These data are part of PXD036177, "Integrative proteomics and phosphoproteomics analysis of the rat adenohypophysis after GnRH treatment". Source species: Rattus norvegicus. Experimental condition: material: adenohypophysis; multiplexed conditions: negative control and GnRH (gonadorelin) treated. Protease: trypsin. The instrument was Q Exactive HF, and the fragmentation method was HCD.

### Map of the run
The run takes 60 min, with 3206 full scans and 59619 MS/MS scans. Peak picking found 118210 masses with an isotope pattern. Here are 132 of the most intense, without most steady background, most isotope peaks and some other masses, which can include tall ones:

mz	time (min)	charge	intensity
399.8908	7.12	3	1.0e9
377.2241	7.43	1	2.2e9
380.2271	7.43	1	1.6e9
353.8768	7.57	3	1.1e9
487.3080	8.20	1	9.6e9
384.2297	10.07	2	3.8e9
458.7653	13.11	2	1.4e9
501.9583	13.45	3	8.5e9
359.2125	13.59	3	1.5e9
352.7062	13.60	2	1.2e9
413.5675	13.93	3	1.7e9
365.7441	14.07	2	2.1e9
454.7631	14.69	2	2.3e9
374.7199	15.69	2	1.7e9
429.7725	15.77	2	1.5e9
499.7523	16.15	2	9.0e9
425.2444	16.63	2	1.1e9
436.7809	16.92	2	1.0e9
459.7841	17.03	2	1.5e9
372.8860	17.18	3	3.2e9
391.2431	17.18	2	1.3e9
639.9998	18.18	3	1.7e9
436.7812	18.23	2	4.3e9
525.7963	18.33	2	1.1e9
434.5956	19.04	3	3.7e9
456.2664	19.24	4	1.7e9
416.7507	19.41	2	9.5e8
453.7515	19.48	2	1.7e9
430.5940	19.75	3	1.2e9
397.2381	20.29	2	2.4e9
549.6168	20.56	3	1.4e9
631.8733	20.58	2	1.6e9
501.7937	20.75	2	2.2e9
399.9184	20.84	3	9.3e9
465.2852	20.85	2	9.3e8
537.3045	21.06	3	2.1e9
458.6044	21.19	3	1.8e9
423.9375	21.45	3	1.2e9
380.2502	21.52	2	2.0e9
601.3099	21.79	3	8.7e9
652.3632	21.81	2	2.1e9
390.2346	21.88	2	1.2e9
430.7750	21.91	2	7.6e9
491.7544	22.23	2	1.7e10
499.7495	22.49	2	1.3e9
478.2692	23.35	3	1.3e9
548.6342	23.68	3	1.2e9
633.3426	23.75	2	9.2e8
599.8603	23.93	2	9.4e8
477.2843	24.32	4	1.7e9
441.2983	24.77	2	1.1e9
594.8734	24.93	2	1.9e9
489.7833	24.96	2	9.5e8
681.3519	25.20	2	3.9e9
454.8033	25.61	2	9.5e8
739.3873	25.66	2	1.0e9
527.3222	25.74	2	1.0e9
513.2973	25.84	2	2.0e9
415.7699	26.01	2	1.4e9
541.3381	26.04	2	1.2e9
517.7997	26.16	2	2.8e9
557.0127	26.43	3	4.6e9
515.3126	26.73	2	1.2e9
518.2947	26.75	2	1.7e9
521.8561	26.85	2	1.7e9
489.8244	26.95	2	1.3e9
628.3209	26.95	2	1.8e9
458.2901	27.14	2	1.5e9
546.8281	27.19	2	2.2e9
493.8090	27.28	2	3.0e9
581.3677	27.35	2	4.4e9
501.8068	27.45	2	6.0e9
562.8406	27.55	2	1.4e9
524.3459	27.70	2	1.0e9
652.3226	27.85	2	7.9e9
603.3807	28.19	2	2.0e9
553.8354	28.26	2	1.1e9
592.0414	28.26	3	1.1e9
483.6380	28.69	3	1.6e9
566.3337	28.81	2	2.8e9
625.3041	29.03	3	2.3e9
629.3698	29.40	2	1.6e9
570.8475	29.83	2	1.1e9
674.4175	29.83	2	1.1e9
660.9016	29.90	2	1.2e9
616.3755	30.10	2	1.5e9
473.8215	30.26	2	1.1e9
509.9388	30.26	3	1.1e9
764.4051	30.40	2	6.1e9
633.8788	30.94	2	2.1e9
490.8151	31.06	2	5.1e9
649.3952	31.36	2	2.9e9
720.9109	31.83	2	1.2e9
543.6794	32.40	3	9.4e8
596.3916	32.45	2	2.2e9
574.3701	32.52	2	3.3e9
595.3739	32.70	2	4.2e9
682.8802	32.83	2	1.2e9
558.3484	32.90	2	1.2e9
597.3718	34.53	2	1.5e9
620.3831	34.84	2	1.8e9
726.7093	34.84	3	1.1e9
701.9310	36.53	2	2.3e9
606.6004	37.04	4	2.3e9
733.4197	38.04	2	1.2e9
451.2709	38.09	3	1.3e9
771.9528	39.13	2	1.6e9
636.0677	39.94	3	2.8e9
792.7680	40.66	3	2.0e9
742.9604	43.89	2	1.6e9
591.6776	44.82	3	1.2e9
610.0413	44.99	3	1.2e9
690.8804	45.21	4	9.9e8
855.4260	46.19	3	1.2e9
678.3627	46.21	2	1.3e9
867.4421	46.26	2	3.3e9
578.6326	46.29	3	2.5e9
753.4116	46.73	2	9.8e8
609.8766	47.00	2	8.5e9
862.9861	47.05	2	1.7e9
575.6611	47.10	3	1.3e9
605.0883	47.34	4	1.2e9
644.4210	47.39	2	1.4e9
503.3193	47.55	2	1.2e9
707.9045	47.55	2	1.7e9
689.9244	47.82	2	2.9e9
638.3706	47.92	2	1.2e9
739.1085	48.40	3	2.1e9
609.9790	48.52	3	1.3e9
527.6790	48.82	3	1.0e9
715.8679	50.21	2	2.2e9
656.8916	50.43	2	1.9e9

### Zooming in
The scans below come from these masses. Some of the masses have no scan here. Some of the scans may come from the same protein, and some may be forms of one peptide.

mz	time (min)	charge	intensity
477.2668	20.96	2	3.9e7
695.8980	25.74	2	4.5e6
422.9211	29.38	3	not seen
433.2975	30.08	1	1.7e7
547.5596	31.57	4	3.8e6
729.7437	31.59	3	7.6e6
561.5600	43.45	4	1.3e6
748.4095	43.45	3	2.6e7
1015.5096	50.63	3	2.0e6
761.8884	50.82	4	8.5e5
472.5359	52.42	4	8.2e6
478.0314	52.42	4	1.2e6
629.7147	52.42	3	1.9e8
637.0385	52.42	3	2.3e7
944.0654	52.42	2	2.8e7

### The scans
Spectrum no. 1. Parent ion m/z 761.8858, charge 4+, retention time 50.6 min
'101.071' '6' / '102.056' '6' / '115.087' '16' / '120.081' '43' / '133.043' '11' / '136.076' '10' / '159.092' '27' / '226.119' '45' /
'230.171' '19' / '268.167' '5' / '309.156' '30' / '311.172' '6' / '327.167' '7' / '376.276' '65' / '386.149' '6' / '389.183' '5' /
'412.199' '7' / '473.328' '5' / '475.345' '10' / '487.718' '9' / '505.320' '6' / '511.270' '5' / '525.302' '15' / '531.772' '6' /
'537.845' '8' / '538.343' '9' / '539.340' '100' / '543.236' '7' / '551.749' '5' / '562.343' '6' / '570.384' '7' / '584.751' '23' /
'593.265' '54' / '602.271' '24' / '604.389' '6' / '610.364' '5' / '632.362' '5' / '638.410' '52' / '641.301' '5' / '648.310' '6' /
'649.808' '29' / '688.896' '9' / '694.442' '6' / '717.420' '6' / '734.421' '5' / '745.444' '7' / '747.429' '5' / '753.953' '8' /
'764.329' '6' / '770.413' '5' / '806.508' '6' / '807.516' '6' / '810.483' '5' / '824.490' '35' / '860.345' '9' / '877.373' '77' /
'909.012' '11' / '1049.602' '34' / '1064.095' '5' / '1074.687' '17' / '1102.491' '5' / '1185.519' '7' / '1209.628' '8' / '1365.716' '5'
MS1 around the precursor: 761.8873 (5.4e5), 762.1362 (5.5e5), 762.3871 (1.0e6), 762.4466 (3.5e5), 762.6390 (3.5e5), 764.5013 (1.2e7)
Plausible peptides: {"(tmt)-SDSEDNPQTLLFSATC(cam)PQWVYK(tmt)": "90%"}
Source protein: RNA helicase (Ddx50, D3ZG48)
Peak labels: 376.276 (y1) | 539.340 (y2) | 638.410 (y3) | 824.490 (y4) | 1049.602 (y6) | 525.302 (y6^2) | 1209.628 (y7) | 648.310 (b4) | 877.373 (b6) | 1102.491 (b8) | 860.345 (b6-NH3) | 1185.519 (b9-H2O) | 226.119 (internal PQ) | 309.156 (internal PQT-H2O) | 327.167 (internal PQT) | 386.149 (internal C(cam)PQ) | 412.199 (internal PQW) | 511.270 (internal PQWV) | 101.071 (imm Q) | 102.056 (imm E) | 120.081 (imm F) | 133.043 (imm C(cam)) | 136.076 (imm Y) | 159.092 (imm W) | 230.171 (whole tag)

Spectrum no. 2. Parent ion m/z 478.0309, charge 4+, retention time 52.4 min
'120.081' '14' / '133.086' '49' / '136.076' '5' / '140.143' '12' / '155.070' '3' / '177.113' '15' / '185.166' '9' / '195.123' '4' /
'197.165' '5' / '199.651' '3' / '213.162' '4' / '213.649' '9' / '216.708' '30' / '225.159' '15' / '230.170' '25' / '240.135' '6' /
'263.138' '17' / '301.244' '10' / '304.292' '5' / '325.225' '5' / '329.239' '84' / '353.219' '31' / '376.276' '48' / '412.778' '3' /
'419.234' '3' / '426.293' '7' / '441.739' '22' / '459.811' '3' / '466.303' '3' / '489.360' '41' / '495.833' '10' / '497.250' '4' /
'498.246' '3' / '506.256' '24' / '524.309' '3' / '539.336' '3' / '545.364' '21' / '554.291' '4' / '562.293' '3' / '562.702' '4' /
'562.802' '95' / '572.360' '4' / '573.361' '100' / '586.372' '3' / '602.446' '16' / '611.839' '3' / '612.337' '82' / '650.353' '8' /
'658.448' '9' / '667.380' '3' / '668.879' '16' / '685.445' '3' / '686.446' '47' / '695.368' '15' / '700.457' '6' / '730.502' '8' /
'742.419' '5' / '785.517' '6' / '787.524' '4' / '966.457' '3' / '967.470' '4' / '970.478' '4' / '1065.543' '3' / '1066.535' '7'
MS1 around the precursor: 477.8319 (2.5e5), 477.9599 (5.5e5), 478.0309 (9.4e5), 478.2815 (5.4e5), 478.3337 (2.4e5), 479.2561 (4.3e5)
Plausible peptides: {"(tmt)-VPFLVLEC(cam)PNLK(tmt) and a sodium ion in place of a proton (+21.982 Da), position not fixed by the fragments": "90%"}
Source protein: Oligosaccharyltransferase complex subunit OSTC (Ostc, B0K025)
Peak labels: 376.276 (y1) | 489.360 (y2) | 700.457 (y4) | 506.256 (y6^2) | 562.802 (y7^2) | 612.337 (y8^2) | 668.879 (y9^2) | 742.419 (y10^2) | 329.239 (b1) | 426.293 (b2) | 573.361 (b3) | 686.446 (b4) | 785.517 (b5) | 586.372 (y3-NH3) | 497.250 (y6-H2O^2) | 554.291 (y7-NH3^2) | 301.244 (a1) | 545.364 (a3) | 658.448 (a4) | 185.166 (internal LV-CO) | 213.162 (internal LV) | 120.081 (imm F) | 230.170 (whole tag)

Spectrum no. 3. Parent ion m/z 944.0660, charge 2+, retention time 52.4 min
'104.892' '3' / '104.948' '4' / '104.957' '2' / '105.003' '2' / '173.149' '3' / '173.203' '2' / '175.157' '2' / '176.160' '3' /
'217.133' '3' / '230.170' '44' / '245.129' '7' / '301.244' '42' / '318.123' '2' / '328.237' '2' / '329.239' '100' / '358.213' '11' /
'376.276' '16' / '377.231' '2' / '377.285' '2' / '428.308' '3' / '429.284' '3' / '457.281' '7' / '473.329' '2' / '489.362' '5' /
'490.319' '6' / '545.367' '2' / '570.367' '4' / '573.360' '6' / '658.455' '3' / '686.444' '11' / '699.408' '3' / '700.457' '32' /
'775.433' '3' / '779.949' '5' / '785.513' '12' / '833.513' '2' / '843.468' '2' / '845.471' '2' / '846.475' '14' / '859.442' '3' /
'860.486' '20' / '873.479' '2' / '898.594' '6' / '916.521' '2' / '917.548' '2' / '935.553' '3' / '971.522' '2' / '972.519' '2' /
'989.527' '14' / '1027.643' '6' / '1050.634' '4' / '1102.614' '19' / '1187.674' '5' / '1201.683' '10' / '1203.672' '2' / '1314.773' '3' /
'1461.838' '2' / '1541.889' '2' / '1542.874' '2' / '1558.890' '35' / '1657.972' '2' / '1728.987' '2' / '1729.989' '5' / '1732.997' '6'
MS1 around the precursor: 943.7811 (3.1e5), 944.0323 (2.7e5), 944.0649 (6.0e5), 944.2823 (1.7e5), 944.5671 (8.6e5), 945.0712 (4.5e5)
Relative to scan 2, this peptide measures about 21.98 Da lighter. The peaks in common include that scan's b1, b3, b4, b5, y1, y2 and y4.
Plausible peptides: {"(tmt)-VPFLVLEC(cam)PNLK(tmt)": "99%"}
Source protein: Oligosaccharyltransferase complex subunit OSTC (Ostc, B0K025)
Peak labels: 376.276 (y1) | 489.362 (y2) | 700.457 (y4) | 860.486 (y5) | 989.527 (y6) | 1102.614 (y7) | 1201.683 (y8) | 1314.773 (y9) | 1461.838 (y10) | 1558.890 (y11) | 779.949 (y11^2) | 329.239 (b1) | 573.360 (b3) | 686.444 (b4) | 785.513 (b5) | 898.594 (b6) | 1027.643 (b7) | 1187.674 (b8) | 843.468 (y5-NH3) | 971.522 (y6-H2O) | 301.244 (a1) | 545.367 (a3) | 935.553 (precursor-NH3^2) | 217.133 (internal PF-CO) | 245.129 (internal PF) | 358.213 (internal PFL) | 457.281 (internal PFLV) | 570.367 (internal PFLVL) | 699.408 (internal PFLVLE) | 230.170 (whole tag) | 972.519 (y6-H2O isotope)

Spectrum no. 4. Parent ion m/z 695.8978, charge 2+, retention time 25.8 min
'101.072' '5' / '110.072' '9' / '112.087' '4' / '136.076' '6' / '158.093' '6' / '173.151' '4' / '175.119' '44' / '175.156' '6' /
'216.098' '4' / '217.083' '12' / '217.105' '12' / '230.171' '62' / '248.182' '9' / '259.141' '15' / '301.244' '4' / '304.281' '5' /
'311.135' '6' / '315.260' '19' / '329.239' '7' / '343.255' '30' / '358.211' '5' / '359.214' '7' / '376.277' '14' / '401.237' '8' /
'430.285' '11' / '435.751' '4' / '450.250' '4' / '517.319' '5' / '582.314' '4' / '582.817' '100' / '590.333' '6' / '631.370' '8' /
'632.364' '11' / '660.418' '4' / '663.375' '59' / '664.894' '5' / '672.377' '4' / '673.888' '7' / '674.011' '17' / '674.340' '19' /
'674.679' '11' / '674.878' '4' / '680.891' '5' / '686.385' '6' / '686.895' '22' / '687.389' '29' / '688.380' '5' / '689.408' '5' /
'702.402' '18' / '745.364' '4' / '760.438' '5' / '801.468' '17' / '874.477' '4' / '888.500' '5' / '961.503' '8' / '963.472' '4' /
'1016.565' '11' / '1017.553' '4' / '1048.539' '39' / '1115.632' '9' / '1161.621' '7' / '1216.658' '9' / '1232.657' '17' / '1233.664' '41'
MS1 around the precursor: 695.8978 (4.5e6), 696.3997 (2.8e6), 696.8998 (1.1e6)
Plausible peptides: {"(tmt)-LSSNAVSQVTR": "99%"}
Source protein: RNA helicase (Ddx50, D3ZG48)
Peak labels: 175.119 (y1) | 590.333 (y5) | 760.438 (y7) | 874.477 (y8) | 961.503 (y9) | 1048.539 (y10) | 343.255 (b1) | 430.285 (b2) | 517.319 (b3) | 631.370 (b4) | 702.402 (b5) | 801.468 (b6) | 888.500 (b7) | 1016.565 (b8) | 1115.632 (b9) | 1216.658 (b10) | 158.093 (y1-NH3) | 259.141 (y2-NH3) | 358.211 (y3-NH3) | 672.377 (y6-NH3) | 315.260 (a1) | 686.895 (precursor-H2O^2) | 687.389 (precursor-NH3^2) | 101.072 (imm Q) | 112.087 (imm R-NH3) | 230.171 (whole tag)

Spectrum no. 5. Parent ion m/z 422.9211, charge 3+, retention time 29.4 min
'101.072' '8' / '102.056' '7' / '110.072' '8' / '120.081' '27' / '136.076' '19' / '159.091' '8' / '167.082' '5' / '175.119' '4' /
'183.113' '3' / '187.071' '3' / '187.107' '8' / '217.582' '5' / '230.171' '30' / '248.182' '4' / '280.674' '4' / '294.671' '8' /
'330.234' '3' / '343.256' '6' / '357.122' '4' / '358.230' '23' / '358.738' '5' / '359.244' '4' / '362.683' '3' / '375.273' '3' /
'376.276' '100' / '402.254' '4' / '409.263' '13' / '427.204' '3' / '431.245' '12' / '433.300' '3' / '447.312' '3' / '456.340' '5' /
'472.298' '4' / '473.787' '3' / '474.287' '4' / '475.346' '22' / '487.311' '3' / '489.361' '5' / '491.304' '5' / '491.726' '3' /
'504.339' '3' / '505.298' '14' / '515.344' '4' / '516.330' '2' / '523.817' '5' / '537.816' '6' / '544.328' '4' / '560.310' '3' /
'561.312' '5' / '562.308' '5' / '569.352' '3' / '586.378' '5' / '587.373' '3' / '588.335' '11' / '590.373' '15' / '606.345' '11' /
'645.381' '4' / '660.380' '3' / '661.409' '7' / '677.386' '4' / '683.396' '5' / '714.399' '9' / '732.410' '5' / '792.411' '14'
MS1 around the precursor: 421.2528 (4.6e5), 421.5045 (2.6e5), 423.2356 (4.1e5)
Plausible peptides: {"(tmt)-QFTADVK(tmt)": "99%"}
Source protein: Protein SGT1 homolog (Sugt1, B0BN85)
Peak labels: 376.276 (y1) | 475.346 (y2) | 590.373 (y3) | 661.409 (y4) | 358.230 (b1) | 505.298 (b2) | 606.345 (b3) | 677.386 (b4) | 792.411 (b5) | 588.335 (b3-H2O) | 330.234 (a1) | 187.071 (internal AD) | 101.072 (imm Q) | 120.081 (imm F) | 230.171 (whole tag)

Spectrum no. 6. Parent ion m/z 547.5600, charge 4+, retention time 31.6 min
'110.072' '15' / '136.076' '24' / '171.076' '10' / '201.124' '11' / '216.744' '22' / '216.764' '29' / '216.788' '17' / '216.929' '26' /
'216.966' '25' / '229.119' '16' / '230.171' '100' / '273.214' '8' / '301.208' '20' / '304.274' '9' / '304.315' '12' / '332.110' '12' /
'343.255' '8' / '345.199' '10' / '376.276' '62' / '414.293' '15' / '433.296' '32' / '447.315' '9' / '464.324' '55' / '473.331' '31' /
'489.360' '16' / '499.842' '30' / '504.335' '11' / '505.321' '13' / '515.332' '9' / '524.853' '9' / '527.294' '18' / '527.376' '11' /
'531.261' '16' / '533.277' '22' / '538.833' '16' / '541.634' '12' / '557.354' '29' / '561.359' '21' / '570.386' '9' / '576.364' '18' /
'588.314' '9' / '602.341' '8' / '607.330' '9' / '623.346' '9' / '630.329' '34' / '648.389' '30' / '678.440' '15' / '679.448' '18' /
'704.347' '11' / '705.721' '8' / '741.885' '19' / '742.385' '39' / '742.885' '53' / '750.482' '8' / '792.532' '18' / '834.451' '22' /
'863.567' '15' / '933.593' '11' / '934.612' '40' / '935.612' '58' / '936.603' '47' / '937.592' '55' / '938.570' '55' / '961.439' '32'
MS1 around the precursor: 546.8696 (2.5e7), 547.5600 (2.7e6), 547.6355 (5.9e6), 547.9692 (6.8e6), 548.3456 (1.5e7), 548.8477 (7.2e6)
Plausible peptides: {"(tmt)-EN(deam)GVTDDLDAPK(tmt)PK(tmt)": "95%"}
Source protein: RNA helicase (Ddx50, D3ZG48)
Peak labels: 376.276 (y1) | 473.331 (y2) | 464.324 (y4^2) | 499.842 (y5^2) | 557.354 (y6^2) | 531.261 (b3) | 630.329 (b4) | 961.439 (b7) | 230.171 (whole tag)

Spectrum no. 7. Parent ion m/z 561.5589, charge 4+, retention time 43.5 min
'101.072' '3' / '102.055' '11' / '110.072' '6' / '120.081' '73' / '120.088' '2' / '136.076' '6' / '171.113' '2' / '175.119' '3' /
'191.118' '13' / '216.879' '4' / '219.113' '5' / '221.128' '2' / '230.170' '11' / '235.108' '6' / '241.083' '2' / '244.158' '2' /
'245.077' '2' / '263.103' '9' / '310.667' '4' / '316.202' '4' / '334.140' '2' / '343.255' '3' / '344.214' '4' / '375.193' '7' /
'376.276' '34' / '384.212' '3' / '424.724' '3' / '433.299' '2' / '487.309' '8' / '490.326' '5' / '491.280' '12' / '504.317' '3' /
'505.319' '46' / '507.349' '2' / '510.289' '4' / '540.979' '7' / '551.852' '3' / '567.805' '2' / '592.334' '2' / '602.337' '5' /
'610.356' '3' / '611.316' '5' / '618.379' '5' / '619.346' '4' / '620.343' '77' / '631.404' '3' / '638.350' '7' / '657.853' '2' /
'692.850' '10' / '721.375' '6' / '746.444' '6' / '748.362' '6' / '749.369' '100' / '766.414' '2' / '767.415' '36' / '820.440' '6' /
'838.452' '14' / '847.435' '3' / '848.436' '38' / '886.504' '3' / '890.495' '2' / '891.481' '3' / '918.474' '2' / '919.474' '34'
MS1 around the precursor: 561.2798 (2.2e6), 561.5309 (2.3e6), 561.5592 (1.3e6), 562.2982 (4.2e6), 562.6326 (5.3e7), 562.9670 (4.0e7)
Plausible peptides: {"(tmt)-LFQQIYSDGSDEVK(tmt)R": "99%"}
Source protein: Protein SGT1 homolog (Sugt1, B0BN85)
Peak labels: 175.119 (y1) | 510.289 (y7^2) | 567.805 (y8^2) | 611.316 (y9^2) | 692.850 (y10^2) | 343.255 (b1) | 490.326 (b2) | 618.379 (b3) | 746.444 (b4) | 101.072 (imm Q) | 102.055 (imm E) | 120.081 (imm F) | 136.076 (imm Y) | 230.170 (whole tag)

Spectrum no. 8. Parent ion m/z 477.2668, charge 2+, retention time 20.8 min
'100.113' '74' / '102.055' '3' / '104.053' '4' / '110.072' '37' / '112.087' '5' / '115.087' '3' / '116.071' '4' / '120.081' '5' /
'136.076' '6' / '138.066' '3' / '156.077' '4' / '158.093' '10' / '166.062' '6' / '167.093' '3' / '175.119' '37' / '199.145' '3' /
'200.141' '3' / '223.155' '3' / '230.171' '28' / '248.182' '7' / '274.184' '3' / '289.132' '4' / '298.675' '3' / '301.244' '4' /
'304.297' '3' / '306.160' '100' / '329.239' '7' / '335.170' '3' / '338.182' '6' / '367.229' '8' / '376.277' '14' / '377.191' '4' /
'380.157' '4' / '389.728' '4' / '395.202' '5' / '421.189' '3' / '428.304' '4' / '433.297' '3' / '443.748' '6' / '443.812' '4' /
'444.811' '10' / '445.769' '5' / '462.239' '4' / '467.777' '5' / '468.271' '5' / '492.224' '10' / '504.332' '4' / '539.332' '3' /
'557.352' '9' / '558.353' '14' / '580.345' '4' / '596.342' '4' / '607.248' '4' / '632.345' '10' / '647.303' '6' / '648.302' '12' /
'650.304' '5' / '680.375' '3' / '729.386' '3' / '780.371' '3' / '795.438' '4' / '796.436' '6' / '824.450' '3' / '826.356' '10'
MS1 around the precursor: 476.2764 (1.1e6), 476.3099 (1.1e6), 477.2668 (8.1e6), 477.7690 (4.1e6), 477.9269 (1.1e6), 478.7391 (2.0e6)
Plausible peptides: unassigned

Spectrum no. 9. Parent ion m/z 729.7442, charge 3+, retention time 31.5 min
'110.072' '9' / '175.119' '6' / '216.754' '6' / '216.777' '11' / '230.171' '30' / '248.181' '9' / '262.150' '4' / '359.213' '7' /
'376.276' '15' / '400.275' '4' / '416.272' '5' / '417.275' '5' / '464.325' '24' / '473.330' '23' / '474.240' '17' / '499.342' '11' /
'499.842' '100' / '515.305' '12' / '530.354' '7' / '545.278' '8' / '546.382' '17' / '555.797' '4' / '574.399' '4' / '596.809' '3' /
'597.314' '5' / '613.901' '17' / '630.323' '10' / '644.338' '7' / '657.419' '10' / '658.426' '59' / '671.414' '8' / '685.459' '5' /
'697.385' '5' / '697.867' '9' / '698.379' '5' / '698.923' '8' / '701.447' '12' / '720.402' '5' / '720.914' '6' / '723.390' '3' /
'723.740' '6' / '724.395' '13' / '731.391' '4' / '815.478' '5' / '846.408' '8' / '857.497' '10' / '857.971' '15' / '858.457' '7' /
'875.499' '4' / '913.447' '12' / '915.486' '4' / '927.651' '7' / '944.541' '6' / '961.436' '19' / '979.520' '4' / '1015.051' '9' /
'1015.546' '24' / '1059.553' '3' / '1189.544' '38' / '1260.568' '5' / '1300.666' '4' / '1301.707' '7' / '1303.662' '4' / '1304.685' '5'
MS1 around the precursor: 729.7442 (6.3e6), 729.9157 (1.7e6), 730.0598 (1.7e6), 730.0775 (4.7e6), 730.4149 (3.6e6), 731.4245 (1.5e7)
The same neutral mass as scan 6, in a different charge state and at about the same time. Recurring here: that scan's b4, b7, y1, y2, y4^2 and y5^2.
Plausible peptides: {"(tmt)-EN(deam)GVTDDLDAPK(tmt)PK(tmt)": "99%"}
Source protein: RNA helicase (Ddx50, D3ZG48)
Peak labels: 376.276 (y1) | 473.330 (y2) | 927.651 (y4) | 464.325 (y4^2) | 499.842 (y5^2) | 613.901 (y7^2) | 671.414 (y8^2) | 857.497 (y12^2) | 359.213 (b1) | 474.240 (b2) | 630.323 (b4) | 846.408 (b6) | 961.436 (b7) | 1189.544 (b9) | 1260.568 (b10) | 723.740 (precursor-H2O^3) | 230.171 (whole tag)

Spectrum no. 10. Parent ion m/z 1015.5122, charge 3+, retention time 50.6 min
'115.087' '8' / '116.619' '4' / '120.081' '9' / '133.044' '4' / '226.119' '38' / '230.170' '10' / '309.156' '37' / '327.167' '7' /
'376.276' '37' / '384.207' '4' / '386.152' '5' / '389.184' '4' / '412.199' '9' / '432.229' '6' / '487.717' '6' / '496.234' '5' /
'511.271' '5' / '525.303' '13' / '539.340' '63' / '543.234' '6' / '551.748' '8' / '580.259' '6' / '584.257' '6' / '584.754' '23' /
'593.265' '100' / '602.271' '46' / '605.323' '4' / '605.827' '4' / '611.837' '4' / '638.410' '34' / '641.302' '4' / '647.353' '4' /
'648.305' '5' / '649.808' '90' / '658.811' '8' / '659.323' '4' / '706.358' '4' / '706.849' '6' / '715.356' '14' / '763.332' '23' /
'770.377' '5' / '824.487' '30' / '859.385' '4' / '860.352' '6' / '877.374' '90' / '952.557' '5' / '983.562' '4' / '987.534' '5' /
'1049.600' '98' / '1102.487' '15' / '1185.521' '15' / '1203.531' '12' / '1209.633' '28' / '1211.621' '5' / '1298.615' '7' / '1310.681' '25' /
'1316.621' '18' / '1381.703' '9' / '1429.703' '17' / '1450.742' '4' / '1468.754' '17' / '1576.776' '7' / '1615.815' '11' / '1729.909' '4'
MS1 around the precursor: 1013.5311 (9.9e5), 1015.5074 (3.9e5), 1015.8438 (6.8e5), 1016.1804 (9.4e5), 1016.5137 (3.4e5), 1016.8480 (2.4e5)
The same neutral mass as scan 1, at another charge and at about the same time. Shared peaks include scan 1's b8, y1, y2, y3, y4, y6, y6^2 and y7.
Plausible peptides: {"(tmt)-SDSEDNPQTLLFSATC(cam)PQWVYK(tmt)": "99%"}
Source protein: RNA helicase (Ddx50, D3ZG48)
Peak labels: 376.276 (y1) | 539.340 (y2) | 638.410 (y3) | 824.487 (y4) | 1049.600 (y6) | 525.303 (y6^2) | 1209.633 (y7) | 605.323 (y7^2) | 1310.681 (y8) | 1381.703 (y9) | 1468.754 (y10) | 1615.815 (y11) | 432.229 (b2) | 648.305 (b4) | 763.332 (b5) | 877.374 (b6) | 1102.487 (b8) | 1203.531 (b9) | 1316.621 (b10) | 1429.703 (b11) | 1576.776 (b12) | 1450.742 (y10-H2O) | 860.352 (b6-NH3) | 1185.521 (b9-H2O) | 1298.615 (b10-H2O) | 226.119 (internal PQ) | 309.156 (internal PQT-H2O) | 327.167 (internal PQT) | 386.152 (internal C(cam)PQ) | 412.199 (internal PQW) | 511.271 (internal PQWV) | 120.081 (imm F) | 133.044 (imm C(cam)) | 230.170 (whole tag) | 605.827 (y7^2 isotope)

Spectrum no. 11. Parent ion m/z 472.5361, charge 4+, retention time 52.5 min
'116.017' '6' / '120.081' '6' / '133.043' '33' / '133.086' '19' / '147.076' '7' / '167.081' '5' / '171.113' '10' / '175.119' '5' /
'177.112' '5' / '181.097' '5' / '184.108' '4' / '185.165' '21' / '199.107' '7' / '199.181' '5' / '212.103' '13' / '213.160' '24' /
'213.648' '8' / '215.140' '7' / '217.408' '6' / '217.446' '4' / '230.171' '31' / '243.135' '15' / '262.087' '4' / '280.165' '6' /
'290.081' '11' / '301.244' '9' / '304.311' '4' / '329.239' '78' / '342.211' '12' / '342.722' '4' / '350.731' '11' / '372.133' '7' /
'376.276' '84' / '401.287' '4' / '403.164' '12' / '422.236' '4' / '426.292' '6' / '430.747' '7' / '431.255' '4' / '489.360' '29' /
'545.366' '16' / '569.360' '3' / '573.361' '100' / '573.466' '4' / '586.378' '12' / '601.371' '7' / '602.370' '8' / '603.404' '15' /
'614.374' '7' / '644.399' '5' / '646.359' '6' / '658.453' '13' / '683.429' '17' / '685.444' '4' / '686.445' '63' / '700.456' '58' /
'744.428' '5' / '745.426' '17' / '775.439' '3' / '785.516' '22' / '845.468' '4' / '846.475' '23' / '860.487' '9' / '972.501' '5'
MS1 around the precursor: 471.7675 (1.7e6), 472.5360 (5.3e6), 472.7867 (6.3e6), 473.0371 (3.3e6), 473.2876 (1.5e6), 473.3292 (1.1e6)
The same neutral mass as scan 3, at another charge and at about the same time. Shared peaks include that scan's b1, b3, b4, b5, y1, y2, y4 and y5.
Plausible peptides: {"(tmt)-VPFLVLEC(cam)PNLK(tmt)": "99%"}
Source protein: Oligosaccharyltransferase complex subunit OSTC (Ostc, B0K025)
Peak labels: 376.276 (y1) | 489.360 (y2) | 603.404 (y3) | 700.456 (y4) | 350.731 (y4^2) | 860.487 (y5) | 430.747 (y5^2) | 329.239 (b1) | 426.292 (b2) | 573.361 (b3) | 686.445 (b4) | 785.516 (b5) | 586.378 (y3-NH3) | 683.429 (y4-NH3) | 422.236 (y5-NH3^2) | 972.501 (y6-NH3) | 301.244 (a1) | 545.366 (a3) | 658.453 (a4) | 184.108 (internal PN-CO) | 185.165 (internal LV-CO) | 212.103 (internal PN) | 213.160 (internal LV) | 215.140 (internal LE-CO) | 243.135 (internal LE) | 262.087 (internal EC(cam)-CO) | 290.081 (internal EC(cam)) | 372.133 (internal C(cam)PN) | 403.164 (internal LEC(cam)) | 120.081 (imm F) | 133.043 (imm C(cam)) | 230.171 (whole tag)

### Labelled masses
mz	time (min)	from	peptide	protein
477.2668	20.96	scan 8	not assigned	-
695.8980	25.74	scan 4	(tmt)-LSSNAVSQVTR	Ddx50
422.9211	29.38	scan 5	(tmt)-QFTADVK(tmt)	Sugt1
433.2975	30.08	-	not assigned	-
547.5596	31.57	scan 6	(tmt)-EN(deam)GVTDDLDAPK(tmt)PK(tmt)	Ddx50
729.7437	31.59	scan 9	(tmt)-EN(deam)GVTDDLDAPK(tmt)PK(tmt)	Ddx50
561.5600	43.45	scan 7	(tmt)-LFQQIYSDGSDEVK(tmt)R	Sugt1
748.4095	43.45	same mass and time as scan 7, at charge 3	(tmt)-LFQQIYSDGSDEVK(tmt)R	Sugt1
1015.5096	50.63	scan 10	(tmt)-SDSEDNPQTLLFSATC(cam)PQWVYK(tmt)	Ddx50
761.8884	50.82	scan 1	(tmt)-SDSEDNPQTLLFSATC(cam)PQWVYK(tmt)	Ddx50
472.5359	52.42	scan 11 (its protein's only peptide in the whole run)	(tmt)-VPFLVLEC(cam)PNLK(tmt)	Ostc (rests on one peptide)
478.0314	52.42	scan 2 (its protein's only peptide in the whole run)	(tmt)-VPFLVLEC(cam)PNLK(tmt) with a sodium ion in place of a proton (+21.982 Da) (unlocalised)	Ostc (rests on one peptide)
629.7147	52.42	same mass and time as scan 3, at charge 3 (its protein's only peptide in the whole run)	(tmt)-VPFLVLEC(cam)PNLK(tmt)	Ostc (rests on one peptide)
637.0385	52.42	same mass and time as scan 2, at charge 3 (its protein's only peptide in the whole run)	(tmt)-VPFLVLEC(cam)PNLK(tmt) plus a sodium ion in place of a proton (+21.982 Da), site not determined	Ostc (rests on one peptide)
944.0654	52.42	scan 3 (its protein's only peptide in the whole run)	(tmt)-VPFLVLEC(cam)PNLK(tmt)	Ostc (rests on one peptide)

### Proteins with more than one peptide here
- Scans 1, 4, 6, 9 and 10: 3 peptides of RNA helicase (Ddx50, D3ZG48). These scans cover residues 49-62, 311-332 and 609-619 of its 734 residues.
- Scans 5 and 7: 2 peptides of Protein SGT1 homolog (Sugt1, B0BN85). These scans cover residues 239-245 and 283-297 of its 336 residues.